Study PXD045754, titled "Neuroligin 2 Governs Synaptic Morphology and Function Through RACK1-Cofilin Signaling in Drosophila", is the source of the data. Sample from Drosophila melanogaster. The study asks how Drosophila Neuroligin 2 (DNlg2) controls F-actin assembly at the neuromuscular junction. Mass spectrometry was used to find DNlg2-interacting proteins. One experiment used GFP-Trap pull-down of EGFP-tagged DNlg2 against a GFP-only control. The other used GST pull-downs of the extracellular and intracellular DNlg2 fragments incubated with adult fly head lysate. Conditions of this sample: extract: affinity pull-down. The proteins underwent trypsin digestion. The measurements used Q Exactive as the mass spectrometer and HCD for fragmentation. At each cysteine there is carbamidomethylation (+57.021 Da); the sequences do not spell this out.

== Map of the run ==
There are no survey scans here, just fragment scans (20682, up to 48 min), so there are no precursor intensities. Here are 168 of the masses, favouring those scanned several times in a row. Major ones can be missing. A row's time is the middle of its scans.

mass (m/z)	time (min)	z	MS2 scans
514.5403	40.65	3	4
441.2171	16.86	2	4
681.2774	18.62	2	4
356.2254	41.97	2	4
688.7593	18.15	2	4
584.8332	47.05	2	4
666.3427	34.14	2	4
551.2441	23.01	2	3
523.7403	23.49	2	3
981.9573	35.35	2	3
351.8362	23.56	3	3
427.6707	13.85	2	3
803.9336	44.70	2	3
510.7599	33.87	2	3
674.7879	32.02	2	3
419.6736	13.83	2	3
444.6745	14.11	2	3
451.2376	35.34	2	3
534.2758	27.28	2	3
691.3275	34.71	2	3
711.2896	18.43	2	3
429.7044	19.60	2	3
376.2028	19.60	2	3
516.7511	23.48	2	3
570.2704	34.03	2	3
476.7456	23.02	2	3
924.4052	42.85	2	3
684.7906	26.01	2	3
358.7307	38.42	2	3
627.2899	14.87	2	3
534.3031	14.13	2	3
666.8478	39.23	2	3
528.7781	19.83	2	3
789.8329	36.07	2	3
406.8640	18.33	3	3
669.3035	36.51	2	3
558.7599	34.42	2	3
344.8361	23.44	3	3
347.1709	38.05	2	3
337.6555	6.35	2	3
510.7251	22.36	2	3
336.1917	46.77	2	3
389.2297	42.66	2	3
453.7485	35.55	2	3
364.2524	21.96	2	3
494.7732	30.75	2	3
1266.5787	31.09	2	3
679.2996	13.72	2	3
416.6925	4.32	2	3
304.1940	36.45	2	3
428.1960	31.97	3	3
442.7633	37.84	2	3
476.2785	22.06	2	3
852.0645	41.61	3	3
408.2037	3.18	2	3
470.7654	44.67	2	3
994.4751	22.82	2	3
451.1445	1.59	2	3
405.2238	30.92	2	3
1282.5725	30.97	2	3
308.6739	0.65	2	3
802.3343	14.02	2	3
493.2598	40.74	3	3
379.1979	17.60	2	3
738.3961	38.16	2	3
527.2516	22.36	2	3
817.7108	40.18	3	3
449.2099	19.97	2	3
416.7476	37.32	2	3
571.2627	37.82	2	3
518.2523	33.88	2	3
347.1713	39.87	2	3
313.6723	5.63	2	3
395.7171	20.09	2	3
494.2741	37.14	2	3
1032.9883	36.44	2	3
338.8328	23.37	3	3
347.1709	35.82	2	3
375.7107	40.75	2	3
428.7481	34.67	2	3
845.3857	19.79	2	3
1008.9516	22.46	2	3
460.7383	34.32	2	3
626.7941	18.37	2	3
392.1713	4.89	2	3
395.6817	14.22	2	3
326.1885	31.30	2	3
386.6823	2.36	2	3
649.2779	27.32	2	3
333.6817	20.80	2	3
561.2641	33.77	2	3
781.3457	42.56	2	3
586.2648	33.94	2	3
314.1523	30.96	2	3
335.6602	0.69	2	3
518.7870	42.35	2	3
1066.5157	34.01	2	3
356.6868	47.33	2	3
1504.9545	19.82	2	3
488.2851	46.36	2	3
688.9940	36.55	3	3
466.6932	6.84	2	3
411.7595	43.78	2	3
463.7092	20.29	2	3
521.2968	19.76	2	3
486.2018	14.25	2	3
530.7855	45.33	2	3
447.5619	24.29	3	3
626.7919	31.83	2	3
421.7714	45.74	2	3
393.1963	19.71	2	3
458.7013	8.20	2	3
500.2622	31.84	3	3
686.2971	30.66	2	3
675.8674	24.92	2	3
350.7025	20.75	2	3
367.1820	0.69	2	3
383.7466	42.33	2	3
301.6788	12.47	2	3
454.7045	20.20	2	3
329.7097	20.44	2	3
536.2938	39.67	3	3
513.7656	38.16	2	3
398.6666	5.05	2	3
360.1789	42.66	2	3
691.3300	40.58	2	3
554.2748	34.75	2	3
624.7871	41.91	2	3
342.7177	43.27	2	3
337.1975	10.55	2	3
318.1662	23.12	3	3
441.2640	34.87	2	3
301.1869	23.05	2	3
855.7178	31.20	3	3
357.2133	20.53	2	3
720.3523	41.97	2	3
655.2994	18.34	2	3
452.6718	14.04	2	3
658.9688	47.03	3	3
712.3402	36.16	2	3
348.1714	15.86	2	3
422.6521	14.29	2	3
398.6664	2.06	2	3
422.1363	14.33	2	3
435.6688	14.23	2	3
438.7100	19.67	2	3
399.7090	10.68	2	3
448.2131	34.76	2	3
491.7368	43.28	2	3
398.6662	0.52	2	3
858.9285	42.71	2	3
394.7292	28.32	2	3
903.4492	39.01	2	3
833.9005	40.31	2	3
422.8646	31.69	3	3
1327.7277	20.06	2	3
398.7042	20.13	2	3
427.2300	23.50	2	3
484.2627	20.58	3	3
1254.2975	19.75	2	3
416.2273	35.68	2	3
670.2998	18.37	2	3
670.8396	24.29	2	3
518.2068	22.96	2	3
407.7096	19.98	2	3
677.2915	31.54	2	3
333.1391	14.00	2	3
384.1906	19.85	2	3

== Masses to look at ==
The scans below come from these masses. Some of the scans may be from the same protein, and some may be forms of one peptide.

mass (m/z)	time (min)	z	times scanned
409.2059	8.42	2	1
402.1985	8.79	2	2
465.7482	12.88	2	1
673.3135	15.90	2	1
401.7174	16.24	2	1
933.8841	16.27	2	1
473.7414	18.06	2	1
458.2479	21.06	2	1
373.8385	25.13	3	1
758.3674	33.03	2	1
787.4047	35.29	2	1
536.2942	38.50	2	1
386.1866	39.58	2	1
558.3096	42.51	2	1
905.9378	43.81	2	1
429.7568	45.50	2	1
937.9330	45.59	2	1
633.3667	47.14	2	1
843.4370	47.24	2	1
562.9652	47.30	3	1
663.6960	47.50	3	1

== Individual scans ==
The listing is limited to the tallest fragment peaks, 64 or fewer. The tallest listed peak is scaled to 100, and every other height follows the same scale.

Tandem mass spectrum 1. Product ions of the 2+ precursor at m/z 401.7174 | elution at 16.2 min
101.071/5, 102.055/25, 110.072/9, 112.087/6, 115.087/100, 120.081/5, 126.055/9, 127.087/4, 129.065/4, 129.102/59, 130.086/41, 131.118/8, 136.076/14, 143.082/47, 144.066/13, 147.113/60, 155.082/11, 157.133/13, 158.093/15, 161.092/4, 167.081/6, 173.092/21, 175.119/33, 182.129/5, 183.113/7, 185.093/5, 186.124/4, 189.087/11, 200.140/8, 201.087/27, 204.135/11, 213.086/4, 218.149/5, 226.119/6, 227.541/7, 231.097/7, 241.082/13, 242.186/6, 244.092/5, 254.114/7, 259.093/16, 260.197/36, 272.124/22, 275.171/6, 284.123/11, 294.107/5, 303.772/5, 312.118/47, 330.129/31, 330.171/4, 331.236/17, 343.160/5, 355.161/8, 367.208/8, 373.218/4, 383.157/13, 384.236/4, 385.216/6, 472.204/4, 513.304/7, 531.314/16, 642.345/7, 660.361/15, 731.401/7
First choice: AAEEAALK (prob. 0.99)
Ions assigned: 102.055 imm(E), 115.087 a2+, 129.102 y1-H2O+, 130.086 y1-NH3+, 143.082 b2+, 147.113 y1+, 173.092 int(AE-CO), 201.087 int(AE), 231.097 int(EE-CO), 241.082 int(EE-H2O), 242.186 y2-H2O+, 254.114 b3-H2O+, 259.093 int(EE), 260.197 y2+, 272.124 b3+, 312.118 int(AEE-H2O), 330.129 int(AEE), 331.236 y3+, 383.157 b4-H2O+, 472.204 b5+, 513.304 y5-H2O+, 531.314 y5+, 642.345 y6-H2O+, 660.361 y6+, 731.401 y7+

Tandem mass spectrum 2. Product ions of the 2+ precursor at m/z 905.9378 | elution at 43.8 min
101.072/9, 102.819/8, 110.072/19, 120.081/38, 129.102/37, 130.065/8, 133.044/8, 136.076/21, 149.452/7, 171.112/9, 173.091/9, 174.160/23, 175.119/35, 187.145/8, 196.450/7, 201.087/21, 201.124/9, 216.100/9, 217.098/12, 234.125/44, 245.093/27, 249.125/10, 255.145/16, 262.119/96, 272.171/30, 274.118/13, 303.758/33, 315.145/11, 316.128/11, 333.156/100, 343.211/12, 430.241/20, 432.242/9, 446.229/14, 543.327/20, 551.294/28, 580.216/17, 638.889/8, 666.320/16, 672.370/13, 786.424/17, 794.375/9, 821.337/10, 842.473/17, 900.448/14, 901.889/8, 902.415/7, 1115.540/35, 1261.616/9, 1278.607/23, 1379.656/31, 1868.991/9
First choice: NFAVTYSQNNELSAPR (prob. 0.99)
Ions assigned: 101.072 imm(Q), 120.081 imm(F), 136.076 imm(Y), 171.112 int(AV), 175.119 y1+, 201.124 int(VT), 216.100 int(SQ), 234.125 a2+, 245.093 b2-NH3+, 255.145 y2-NH3+, 262.119 b2+, 272.171 y2+, 315.145 b3-H2O+, 316.128 b3-NH3+, 333.156 b3+, 343.211 y3+, 430.241 y4+, 543.327 y5+, 672.370 y6+, 786.424 y7+, 900.448 y8+, 1115.540 y10+, 1278.607 y11+, 1379.656 y12+

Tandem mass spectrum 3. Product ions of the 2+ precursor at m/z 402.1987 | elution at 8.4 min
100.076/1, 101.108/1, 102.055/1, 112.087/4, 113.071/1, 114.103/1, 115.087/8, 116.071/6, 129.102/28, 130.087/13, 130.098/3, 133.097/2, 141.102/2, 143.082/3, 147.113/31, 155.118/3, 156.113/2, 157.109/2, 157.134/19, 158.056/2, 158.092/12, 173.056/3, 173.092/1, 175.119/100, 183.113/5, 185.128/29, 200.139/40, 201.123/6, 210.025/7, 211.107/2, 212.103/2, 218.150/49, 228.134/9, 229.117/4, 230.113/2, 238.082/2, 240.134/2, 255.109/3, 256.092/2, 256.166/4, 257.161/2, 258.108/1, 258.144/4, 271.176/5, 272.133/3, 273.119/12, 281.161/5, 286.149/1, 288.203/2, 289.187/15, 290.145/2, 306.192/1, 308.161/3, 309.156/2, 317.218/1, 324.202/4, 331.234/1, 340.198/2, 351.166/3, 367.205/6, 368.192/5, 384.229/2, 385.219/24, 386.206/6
First choice: AAEDAAQK (prob. 0.85) or something unlisted (prob. 0.15)
Ions assigned: 101.108 imm(K), 102.055 imm(E), 115.087 a2+, 129.102 y1-H2O+, 130.087 y1-NH3+, 143.082 b2+, 147.113 y1+, 257.161 y2-H2O+, 258.144 y2-NH3+

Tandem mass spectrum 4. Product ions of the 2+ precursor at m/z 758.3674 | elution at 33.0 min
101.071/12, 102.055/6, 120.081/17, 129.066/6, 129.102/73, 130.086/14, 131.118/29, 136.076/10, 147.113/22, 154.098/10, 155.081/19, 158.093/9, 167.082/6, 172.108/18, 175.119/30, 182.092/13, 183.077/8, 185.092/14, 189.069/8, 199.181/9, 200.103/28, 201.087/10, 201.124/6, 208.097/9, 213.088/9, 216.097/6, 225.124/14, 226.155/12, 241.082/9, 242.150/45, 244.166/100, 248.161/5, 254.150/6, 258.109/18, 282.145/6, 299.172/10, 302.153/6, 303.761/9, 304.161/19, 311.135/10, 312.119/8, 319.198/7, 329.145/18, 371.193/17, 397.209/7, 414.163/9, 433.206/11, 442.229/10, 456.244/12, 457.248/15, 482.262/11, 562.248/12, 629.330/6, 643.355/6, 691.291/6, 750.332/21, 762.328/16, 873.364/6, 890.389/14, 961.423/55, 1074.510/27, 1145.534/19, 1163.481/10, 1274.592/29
First choice: IQEAIAQAEEEER (prob. 0.99)
Ions assigned: 101.071 imm(Q), 102.055 imm(E), 158.093 y1-NH3+, 175.119 y1+, 225.124 b2-NH3+, 242.150 b2+, 304.161 y2+, 311.135 int(QEA-H2O), 329.145 int(QEA), 371.193 b3+, 433.206 y3+, 442.229 b4+, 562.248 y4+, 691.291 y5+, 762.328 y6+, 873.364 y7-NH3+, 890.389 y7+, 961.423 y8+, 1074.510 y9+, 1145.534 y10+, 1274.592 y11+

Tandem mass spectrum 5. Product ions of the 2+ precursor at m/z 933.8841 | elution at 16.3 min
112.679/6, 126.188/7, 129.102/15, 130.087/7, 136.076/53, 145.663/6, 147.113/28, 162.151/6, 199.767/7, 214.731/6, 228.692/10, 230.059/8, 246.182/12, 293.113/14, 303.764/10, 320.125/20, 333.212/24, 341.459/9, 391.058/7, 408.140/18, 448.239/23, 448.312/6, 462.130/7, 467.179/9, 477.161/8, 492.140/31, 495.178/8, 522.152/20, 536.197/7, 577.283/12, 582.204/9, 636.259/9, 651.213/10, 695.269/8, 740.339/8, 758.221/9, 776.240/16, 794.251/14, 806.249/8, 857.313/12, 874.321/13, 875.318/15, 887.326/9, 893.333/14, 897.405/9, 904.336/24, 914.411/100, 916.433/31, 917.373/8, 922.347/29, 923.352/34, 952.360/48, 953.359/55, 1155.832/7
First choice: no peptide assigned

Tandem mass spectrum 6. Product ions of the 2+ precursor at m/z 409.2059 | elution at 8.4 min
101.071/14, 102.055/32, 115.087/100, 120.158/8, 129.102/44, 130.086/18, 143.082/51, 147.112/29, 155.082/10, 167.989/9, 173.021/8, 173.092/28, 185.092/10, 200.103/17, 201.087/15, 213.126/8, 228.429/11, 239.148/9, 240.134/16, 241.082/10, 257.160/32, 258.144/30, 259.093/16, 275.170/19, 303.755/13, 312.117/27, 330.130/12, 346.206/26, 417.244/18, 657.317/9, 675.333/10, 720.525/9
First choice: AAEEAAQK (prob. 0.99)
Ions assigned: 101.071 imm(Q), 102.055 imm(E), 115.087 a2+, 129.102 y1-H2O+, 130.086 y1-NH3+, 143.082 b2+, 147.112 y1+, 173.092 int(AE-CO), 200.103 int(AQ), 201.087 int(AE), 241.082 int(EE-H2O), 257.160 y2-H2O+, 258.144 y2-NH3+, 259.093 int(EE), 275.170 y2+, 312.117 int(AEE-H2O), 330.130 int(AEE), 346.206 y3+, 417.244 y4+, 657.317 y6-H2O+, 675.333 y6+

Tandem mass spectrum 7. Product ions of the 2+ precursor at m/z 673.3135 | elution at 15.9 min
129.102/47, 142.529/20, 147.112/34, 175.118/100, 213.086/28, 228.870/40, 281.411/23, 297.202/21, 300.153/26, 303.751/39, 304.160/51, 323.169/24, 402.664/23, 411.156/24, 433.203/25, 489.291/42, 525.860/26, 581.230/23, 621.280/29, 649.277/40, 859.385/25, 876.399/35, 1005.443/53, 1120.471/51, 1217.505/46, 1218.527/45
First choice: KPDENLSEEER (prob. 0.99)
Ions assigned: 175.118 y1+, 213.086 int(PD), 304.160 y2+, 323.169 b3-H2O+, 433.203 y3+, 649.277 y5+, 876.399 y7+, 1005.443 y8+, 1120.471 y9+

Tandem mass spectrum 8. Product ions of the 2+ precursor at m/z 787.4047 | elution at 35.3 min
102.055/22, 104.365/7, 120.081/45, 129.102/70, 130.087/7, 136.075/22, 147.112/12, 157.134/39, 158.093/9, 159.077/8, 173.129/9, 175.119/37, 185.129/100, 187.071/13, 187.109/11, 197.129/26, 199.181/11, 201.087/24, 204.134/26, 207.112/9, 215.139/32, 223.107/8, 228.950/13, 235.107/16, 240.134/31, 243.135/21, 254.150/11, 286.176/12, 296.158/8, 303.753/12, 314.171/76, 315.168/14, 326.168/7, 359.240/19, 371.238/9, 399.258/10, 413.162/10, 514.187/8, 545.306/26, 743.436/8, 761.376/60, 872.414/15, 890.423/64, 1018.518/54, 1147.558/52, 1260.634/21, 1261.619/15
First choice: LAEIEKESEGELAR (prob. 0.99)
Ions assigned: 102.055 imm(E), 157.134 a2+, 158.093 y1-NH3+, 159.077 int(EG-CO), 175.119 y1+, 185.129 b2+, 187.071 int(EG), 201.087 int(AE), 215.139 int(EI-CO), 243.135 int(EI), 286.176 a3+, 296.158 b3-H2O+, 314.171 b3+, 359.240 y3+, 545.306 y5+, 761.376 y7+, 872.414 y8-H2O+, 890.423 y8+, 1018.518 y9+, 1147.558 y10+, 1260.634 y11+

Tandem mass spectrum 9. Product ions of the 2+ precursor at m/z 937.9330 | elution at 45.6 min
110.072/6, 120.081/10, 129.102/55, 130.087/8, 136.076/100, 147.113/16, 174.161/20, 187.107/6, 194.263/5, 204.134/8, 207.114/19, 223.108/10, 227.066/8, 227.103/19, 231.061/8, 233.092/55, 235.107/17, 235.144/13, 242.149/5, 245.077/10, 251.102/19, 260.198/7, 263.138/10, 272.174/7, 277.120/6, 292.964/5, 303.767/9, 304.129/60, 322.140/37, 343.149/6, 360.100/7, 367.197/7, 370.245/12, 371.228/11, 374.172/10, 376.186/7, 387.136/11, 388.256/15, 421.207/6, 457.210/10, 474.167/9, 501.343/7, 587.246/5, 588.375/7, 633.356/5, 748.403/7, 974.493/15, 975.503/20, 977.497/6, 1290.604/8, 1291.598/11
First choice: YSAYVSDNPECSIQLK selected as M+1 (prob. 0.90) or YSAYVSDN[+0.9840]PECSIQLK (prob. 0.05)
Deamidation and a 13C precursor both add about 1 Da.
Ions assigned (first sequence): 129.102 y1-H2O+, 130.087 y1-NH3+, 136.076 imm(Y), 147.113 y1+, 187.107 int(VS), 207.114 int(AY-CO), 223.108 a2+, 227.103 int(PE), 233.092 b2-H2O+, 235.107 int(AY), 235.144 int(YV-CO), 242.149 int(IQ), 251.102 b2+, 260.198 y2+, 263.138 int(YV), 304.129 b3-H2O+, 322.140 b3+, 370.245 y3-H2O+, 371.228 y3-NH3+, 387.136 int(PEC), 388.256 y3+, 421.207 int(SAYV), 474.167 int(PECS), 501.343 y4+, 588.375 y5+, 748.403 y6+, 974.493 y8+, 975.503 y8+ M+1, 1290.604 y11+, 1291.598 y11+ M+1

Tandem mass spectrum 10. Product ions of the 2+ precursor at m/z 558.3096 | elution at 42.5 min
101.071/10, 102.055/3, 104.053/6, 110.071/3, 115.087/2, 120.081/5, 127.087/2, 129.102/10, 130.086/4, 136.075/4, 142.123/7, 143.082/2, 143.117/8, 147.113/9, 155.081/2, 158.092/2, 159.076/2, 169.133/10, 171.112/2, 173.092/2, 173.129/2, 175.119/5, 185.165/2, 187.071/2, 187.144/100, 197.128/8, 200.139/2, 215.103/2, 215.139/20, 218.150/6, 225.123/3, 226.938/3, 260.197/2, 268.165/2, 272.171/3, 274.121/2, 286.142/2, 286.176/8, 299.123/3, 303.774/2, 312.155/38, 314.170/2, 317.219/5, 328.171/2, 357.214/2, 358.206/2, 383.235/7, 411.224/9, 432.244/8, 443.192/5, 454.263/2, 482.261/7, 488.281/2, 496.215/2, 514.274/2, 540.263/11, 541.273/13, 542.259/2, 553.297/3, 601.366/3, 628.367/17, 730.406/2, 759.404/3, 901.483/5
First choice: TIAAMPVDVAK (prob. 0.99)
Ions assigned: 104.053 imm(M), 115.087 int(AA-CO), 129.102 y1-H2O+, 130.086 y1-NH3+, 143.082 int(AA), 143.117 int(VA-CO), 147.113 y1+, 171.112 int(VA), 187.144 a2+, 197.128 b2-H2O+, 200.139 y2-H2O+, 215.103 int(VD), 215.139 b2+, 218.150 y2+, 268.165 b3-H2O+, 274.121 int(AAM), 286.142 int(DVA), 286.176 b3+, 312.155 int(PVD), 314.170 int(VDV), 317.219 y3+, 328.171 int(MPV), 357.214 b4+, 411.224 int(PVDV), 432.244 y4+, 443.192 int(MPVD), 482.261 int(PVDVA), 628.367 y6+, 759.404 y7+, 901.483 y9+

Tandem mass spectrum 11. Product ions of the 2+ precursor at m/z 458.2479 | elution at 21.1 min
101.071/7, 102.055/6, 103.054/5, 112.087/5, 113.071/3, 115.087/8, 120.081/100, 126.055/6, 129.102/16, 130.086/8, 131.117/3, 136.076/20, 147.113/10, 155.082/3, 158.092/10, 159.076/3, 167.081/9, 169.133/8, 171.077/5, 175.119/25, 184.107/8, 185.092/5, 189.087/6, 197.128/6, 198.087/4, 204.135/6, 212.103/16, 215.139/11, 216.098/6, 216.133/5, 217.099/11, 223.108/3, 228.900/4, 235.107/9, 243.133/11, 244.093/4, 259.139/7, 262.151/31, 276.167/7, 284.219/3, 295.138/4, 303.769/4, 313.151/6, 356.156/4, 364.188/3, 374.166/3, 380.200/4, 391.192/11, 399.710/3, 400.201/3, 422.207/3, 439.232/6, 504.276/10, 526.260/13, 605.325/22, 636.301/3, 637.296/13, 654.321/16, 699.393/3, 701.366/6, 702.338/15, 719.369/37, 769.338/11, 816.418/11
First choice: VPNTLESR (prob. 0.99)
Ions assigned: 102.055 imm(E), 112.087 imm(R-NH3), 158.092 y1-NH3+, 169.133 a2+, 175.119 y1+, 197.128 b2+, 262.151 y2+, 295.138 int(PNT-H2O), 313.151 int(PNT), 374.166 y3-NH3+, 391.192 y3+, 399.710 y7-H2O++, 400.201 y7-NH3++, 504.276 y4+, 605.325 y5+, 702.338 y6-NH3+, 719.369 y6+, 816.418 y7+

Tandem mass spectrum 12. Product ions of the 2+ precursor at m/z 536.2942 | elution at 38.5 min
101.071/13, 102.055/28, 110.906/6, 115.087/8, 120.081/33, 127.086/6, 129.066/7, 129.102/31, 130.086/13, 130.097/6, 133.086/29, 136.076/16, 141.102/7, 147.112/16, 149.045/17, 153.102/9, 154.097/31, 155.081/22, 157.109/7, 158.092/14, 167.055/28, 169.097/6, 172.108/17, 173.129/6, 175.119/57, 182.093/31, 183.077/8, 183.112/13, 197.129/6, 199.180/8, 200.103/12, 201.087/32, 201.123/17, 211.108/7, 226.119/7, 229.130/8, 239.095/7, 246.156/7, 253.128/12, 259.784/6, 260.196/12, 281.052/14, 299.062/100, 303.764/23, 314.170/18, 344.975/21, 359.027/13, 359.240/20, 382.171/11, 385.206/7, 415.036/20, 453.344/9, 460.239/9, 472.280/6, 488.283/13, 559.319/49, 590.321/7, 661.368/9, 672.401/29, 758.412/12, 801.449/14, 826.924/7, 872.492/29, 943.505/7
First choice: QAAELAEIAR (prob. 0.99)
Ions assigned: 101.071 a1+, 102.055 imm(E), 157.109 y1-H2O+, 158.092 y1-NH3+, 172.108 a2+, 175.119 y1+, 182.093 b2-H2O+, 183.077 b2-NH3+, 200.103 b2+, 229.130 y2-NH3+, 246.156 y2+, 253.128 b3-H2O+, 314.170 int(AEL), 359.240 y3+, 382.171 b4-H2O+, 385.206 int(AAEL), 488.283 y4+, 559.319 y5+, 672.401 y6+, 801.449 y7+, 872.492 y8+

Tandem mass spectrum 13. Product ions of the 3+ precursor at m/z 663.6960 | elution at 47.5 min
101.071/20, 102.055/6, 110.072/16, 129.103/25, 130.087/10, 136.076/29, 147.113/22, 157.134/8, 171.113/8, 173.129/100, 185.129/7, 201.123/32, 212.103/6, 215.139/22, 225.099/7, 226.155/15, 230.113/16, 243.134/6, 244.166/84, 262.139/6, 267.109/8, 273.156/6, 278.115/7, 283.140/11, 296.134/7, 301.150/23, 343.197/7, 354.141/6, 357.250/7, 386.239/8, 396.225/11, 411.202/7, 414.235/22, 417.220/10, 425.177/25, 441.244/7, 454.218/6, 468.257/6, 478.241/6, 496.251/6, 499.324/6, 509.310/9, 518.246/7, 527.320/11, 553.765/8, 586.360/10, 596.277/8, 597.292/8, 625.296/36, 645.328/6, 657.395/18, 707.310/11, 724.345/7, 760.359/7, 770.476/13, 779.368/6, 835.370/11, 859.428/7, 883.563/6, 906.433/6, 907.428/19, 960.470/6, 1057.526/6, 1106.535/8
First choice: SIASHEPGQQALLATGAIPK (prob. 0.99)
Ions assigned: 101.071 imm(Q), 102.055 imm(E), 110.072 imm(H), 129.103 y1-H2O+, 130.087 y1-NH3+, 147.113 y1+, 157.134 int(IA-CO), 173.129 a2+, 185.129 int(IA), 201.123 b2+, 212.103 int(ATG-H2O), 225.099 int(SH), 226.155 y2-H2O+, 230.113 int(ATG), 244.166 y2+, 267.109 int(HE), 283.140 int(PGQ), 296.134 int(ASH), 301.150 int(ATGA), 343.197 int(LATG), 354.141 int(SHE), 357.250 y3+, 411.202 int(PGQQ), 425.177 int(ASHE), 441.244 int(QQAL), 454.218 b9++, 468.257 a5+, 478.241 b5-H2O+, 496.251 b5+, 518.246 b10++, 553.765 b11++, 586.360 y6+, 625.296 b6+, 657.395 y7+, 770.476 y8+, 779.368 b8+, 883.563 y9+, 907.428 b9+, 1106.535 b11+

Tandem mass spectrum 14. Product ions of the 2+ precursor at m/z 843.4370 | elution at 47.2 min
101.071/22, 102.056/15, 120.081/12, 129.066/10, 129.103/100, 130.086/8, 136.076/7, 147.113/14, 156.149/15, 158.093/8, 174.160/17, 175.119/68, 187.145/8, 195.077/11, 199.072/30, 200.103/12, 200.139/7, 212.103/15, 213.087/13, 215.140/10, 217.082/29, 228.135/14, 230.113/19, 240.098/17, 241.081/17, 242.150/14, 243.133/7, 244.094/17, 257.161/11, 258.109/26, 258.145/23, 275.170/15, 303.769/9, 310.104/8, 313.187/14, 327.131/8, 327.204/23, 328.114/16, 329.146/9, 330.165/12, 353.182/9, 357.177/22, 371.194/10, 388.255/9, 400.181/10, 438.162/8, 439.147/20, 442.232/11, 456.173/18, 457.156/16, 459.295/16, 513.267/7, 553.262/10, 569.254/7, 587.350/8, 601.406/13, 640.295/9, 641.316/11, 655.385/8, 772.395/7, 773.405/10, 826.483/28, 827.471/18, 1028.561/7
First choice: QESELAAQELQAIQK (prob. 0.99)
Ions assigned: 101.071 a1+, 102.056 imm(E), 129.103 y1-H2O+, 130.086 y1-NH3+, 147.113 y1+, 230.113 a2+, 240.098 b2-H2O+, 241.081 b2-NH3+, 257.161 y2-H2O+, 258.109 b2+, 258.145 y2-NH3+, 275.170 y2+, 313.187 int(LQA), 327.131 b3-H2O+, 328.114 b3-NH3+, 329.146 int(AQE), 330.165 int(SEL), 353.182 int(QEL-H2O), 371.194 int(QEL), 388.255 y3+, 400.181 int(AAQE), 442.232 int(AQEL), 456.173 b4-H2O+, 457.156 b4-NH3+, 459.295 y4+, 569.254 b5-H2O+, 587.350 y5+, 640.295 b6-H2O+, 1028.561 y9+

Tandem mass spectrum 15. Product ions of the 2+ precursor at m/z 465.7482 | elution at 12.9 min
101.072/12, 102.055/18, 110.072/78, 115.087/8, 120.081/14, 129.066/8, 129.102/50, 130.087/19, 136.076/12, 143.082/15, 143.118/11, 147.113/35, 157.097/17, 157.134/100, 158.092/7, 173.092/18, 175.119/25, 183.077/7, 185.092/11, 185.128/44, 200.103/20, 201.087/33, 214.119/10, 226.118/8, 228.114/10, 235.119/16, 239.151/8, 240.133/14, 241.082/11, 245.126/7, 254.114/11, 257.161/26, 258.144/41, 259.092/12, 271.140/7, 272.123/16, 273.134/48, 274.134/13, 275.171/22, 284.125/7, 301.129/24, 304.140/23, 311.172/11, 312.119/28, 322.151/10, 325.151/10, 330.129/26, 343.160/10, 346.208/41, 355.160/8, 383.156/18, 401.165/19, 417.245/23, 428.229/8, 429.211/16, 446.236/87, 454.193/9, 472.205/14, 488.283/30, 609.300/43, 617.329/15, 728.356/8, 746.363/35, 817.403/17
First choice: LAEEAAAQK (prob. 0.99)
Ions assigned: 101.072 imm(Q), 102.055 imm(E), 129.102 y1-H2O+, 130.087 y1-NH3+, 147.113 y1+, 157.134 a2+, 185.128 b2+, 214.119 int(AAA), 254.114 int(EAA-H2O), 257.161 y2-H2O+, 258.144 y2-NH3+, 271.140 int(AAQ), 272.123 int(EAA), 275.171 y2+, 312.119 int(AEE-H2O), 330.129 int(AEE), 343.160 int(EAAA), 346.208 y3+, 401.165 int(AEEA), 417.245 y4+, 488.283 y5+, 617.329 y6+, 728.356 y7-H2O+, 746.363 y7+, 817.403 y8+

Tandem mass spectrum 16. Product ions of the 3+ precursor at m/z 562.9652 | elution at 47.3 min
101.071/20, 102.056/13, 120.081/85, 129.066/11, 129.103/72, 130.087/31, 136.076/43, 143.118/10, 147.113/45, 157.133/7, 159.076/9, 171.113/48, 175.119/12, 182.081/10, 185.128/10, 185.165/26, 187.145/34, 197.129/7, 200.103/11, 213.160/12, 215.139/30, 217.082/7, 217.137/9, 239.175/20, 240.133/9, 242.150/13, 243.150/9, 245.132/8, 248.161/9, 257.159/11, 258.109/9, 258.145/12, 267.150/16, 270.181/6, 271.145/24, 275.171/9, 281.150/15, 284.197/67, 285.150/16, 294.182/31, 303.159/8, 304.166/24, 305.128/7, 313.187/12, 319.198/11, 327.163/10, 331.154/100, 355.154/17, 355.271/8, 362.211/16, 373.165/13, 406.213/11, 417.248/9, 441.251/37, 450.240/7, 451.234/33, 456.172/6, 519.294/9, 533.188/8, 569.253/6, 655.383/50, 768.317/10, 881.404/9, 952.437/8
First choice: QESELAAQELQAIQK selected as M+1 (prob. 0.65) or something unlisted (prob. 0.35)
Ions assigned: 101.071 a1+, 102.056 imm(E), 129.103 y1-H2O+, 130.087 y1-NH3+, 147.113 y1+, 257.159 y2-H2O+, 258.109 b2+, 258.145 y2-NH3+, 275.171 y2+, 294.182 y5++, 456.172 b4-H2O+, 569.253 b5-H2O+

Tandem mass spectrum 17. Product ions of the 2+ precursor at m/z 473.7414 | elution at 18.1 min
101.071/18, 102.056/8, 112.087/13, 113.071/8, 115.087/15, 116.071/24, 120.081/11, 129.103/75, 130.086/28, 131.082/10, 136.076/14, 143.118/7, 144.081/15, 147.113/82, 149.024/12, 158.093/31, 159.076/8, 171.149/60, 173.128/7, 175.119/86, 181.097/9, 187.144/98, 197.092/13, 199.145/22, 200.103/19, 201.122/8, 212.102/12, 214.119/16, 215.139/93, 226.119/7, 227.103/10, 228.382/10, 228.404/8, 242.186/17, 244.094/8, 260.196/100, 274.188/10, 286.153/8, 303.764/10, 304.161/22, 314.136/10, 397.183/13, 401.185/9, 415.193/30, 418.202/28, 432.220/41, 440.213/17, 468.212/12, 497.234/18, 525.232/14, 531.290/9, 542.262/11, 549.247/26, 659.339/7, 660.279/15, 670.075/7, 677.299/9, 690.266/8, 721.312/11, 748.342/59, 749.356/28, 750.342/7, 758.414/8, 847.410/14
First choice: VVAQMGGER (prob. 0.99)
Ions assigned: 101.071 imm(Q), 102.056 imm(E), 112.087 imm(R-NH3), 158.093 y1-NH3+, 171.149 a2+, 175.119 y1+, 199.145 b2+, 242.186 a3+, 244.094 int(GGE), 286.153 y2-H2O+, 304.161 y2+, 418.202 y4+, 549.247 y5+, 660.279 y6-NH3+, 677.299 y6+, 748.342 y7+, 847.410 y8+

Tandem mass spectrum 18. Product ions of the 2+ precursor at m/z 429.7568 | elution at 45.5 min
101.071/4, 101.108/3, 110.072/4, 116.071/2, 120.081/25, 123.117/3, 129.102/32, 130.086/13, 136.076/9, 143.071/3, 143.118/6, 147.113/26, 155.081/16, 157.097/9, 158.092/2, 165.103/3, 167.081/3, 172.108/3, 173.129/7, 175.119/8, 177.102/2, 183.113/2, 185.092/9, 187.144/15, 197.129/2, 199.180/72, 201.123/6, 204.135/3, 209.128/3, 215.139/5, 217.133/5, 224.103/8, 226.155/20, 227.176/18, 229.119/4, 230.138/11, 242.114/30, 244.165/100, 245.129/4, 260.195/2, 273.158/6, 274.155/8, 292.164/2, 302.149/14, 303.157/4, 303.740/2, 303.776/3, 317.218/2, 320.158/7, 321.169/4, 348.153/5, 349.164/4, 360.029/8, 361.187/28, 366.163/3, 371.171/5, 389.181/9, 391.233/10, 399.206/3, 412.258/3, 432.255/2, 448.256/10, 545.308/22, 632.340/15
First choice: LLSPGFPK (prob. 0.99)
Ions assigned: 101.108 imm(K), 120.081 imm(F), 129.102 y1-H2O+, 130.086 y1-NH3+, 147.113 y1+, 155.081 int(PG), 157.097 int(SP-CO), 167.081 int(SP-H2O), 173.129 int(LS-CO), 183.113 int(LS-H2O), 185.092 int(SP), 199.180 a2+, 201.123 int(LS), 217.133 int(FP-CO), 224.103 int(SPG-H2O), 226.155 y2-H2O+, 227.176 b2+, 242.114 int(SPG), 244.165 y2+, 245.129 int(FP), 273.158 y5++, 302.149 int(PGF), 389.181 int(SPGF), 391.233 y3+, 448.256 y4+, 545.308 y5+, 632.340 y6+

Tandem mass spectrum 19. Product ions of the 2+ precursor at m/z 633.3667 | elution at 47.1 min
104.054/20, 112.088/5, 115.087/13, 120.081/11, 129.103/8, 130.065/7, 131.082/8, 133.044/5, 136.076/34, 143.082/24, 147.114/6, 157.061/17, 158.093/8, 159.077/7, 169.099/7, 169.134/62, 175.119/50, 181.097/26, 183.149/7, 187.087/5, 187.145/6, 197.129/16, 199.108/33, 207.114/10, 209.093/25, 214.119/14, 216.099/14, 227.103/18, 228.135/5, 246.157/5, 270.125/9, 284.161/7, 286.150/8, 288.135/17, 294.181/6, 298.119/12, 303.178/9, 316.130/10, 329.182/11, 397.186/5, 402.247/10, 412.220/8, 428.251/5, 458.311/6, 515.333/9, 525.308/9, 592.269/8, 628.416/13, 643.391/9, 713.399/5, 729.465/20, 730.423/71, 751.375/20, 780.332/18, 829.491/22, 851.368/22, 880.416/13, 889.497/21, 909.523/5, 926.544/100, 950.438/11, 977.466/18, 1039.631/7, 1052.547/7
First choice: EPIPVSQLVQR (prob. 0.99)
Ions assigned: 112.088 imm(R-NH3), 158.093 y1-NH3+, 175.119 y1+, 199.108 a2+, 209.093 b2-H2O+, 227.103 b2+, 284.161 int(PVS), 286.150 y2-NH3+, 303.178 y2+, 329.182 int(SQL), 402.247 y3+, 412.220 int(PVSQ), 428.251 int(VSQL), 515.333 y4+, 525.308 int(PVSQL), 643.391 y5+, 713.399 y6-NH3+, 730.423 y6+, 829.491 y7+, 909.523 y8-NH3+, 926.544 y8+, 1039.631 y9+

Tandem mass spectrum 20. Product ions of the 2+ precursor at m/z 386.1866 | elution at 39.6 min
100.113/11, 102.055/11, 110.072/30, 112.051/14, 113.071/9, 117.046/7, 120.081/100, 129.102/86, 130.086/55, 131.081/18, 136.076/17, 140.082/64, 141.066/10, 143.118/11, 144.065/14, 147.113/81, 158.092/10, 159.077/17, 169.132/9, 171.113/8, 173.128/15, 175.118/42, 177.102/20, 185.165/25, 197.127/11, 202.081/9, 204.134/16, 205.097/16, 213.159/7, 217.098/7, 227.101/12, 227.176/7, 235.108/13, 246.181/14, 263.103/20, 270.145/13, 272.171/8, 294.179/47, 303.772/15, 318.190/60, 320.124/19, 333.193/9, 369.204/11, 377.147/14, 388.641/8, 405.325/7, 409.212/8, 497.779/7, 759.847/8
First choice: TGGFDFK (prob. 0.50) or something unlisted (prob. 0.50)
Ions assigned: 120.081 imm(F), 129.102 y1-H2O+, 130.086 y1-NH3+, 131.081 a2+, 141.066 b2-H2O+, 147.113 y1+, 159.077 b2+, 294.179 y2+, 320.124 int(GFD), 377.147 int(GGFD), 409.212 y3+

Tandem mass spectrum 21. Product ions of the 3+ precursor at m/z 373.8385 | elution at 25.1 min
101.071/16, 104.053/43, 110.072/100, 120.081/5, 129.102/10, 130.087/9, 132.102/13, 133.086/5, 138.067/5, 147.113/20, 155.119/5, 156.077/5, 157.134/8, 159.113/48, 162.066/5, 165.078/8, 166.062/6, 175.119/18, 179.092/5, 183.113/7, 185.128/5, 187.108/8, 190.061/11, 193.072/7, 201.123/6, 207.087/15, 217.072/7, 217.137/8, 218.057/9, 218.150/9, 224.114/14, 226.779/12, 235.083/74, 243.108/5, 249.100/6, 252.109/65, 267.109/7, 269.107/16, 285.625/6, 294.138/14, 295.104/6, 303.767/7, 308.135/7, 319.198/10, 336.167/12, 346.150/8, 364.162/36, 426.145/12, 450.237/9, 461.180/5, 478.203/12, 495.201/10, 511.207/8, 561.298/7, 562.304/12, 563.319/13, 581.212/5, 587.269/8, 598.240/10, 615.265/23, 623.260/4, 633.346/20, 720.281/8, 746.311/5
First choice: NHPEHMQNL (prob. 0.95)
Ions assigned: 101.071 imm(Q), 104.053 imm(M), 110.072 imm(H), 132.102 y1+, 224.114 a2+, 235.083 b2-NH3+, 243.108 int(QN), 249.100 int(EH-H2O), 252.109 b2+, 267.109 int(EH), 269.107 int(HM), 308.135 b5++, 346.150 int(HPE-H2O), 364.162 int(HPE), 461.180 b4-NH3+, 478.203 b4+, 495.201 int(PEHM), 511.207 int(HMQN), 587.269 a5+, 598.240 b5-NH3+, 615.265 b5+, 623.260 int(PEHMQ), 746.311 b6+

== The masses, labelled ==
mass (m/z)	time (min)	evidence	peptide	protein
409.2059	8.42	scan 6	AAEEAAQK	CG45076
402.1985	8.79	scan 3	AAEDAAQK	CG45076
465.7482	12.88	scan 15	LAEEAAAQK	CG45076
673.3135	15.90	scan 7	KPDENLSEEER	Cdc37
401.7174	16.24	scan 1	AAEEAALK	CG45076
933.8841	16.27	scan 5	unlabelled	-
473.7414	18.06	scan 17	VVAQMGGER	Myo61F
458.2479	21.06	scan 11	VPNTLESR	Vha26
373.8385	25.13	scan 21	NHPEHMQNL	a variant or close relative of Gpdh1
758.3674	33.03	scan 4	IQEAIAQAEEEER	Cdc37
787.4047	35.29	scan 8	LAEIEKESEGELAR	CG45076
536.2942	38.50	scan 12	QAAELAEIAR	CG45076
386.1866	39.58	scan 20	TGGFDFK (uncertain)	CG3107, if the peptide is right
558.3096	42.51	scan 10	TIAAMPVDVAK	Cdc37
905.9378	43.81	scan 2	NFAVTYSQNNELSAPR	Glys
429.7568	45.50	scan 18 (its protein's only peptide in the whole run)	LLSPGFPK	Tailor (rests on one peptide)
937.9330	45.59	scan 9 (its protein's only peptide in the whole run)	YSAYVSDNPECSIQLK selected as M+1	Tailor (rests on one peptide)
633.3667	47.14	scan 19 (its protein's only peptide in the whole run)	EPIPVSQLVQR	Prosalpha2 (rests on one peptide)
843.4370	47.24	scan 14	QESELAAQELQAIQK	CG45076
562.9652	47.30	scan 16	QESELAAQELQAIQK selected as M+1 (uncertain)	CG45076, if the peptide is right
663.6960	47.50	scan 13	SIASHEPGQQALLATGAIPK	Neurochondrin

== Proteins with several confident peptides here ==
- Scans 1, 3, 6, 8, 12, 14 and 15: 7 peptides of Uncharacterized protein CG45076 (CG45076, C0HK92). These scans cover residues 402-409, 416-424, 448-463 and 526-564 of its 619 residues. Scan 16 may belong here too.
- Scans 4, 7 and 10: 3 peptides of Hsp90 co-chaperone Cdc37 (Cdc37, Q24276). These scans cover residues 130-140, 267-279 and 316-326 of its 389 residues.
- Scans 9 and 18: 2 peptides of Terminal uridylyltransferase Tailor (Tailor, Q9VI58). These scans cover residues 250-257 and 494-509 of its 560 residues.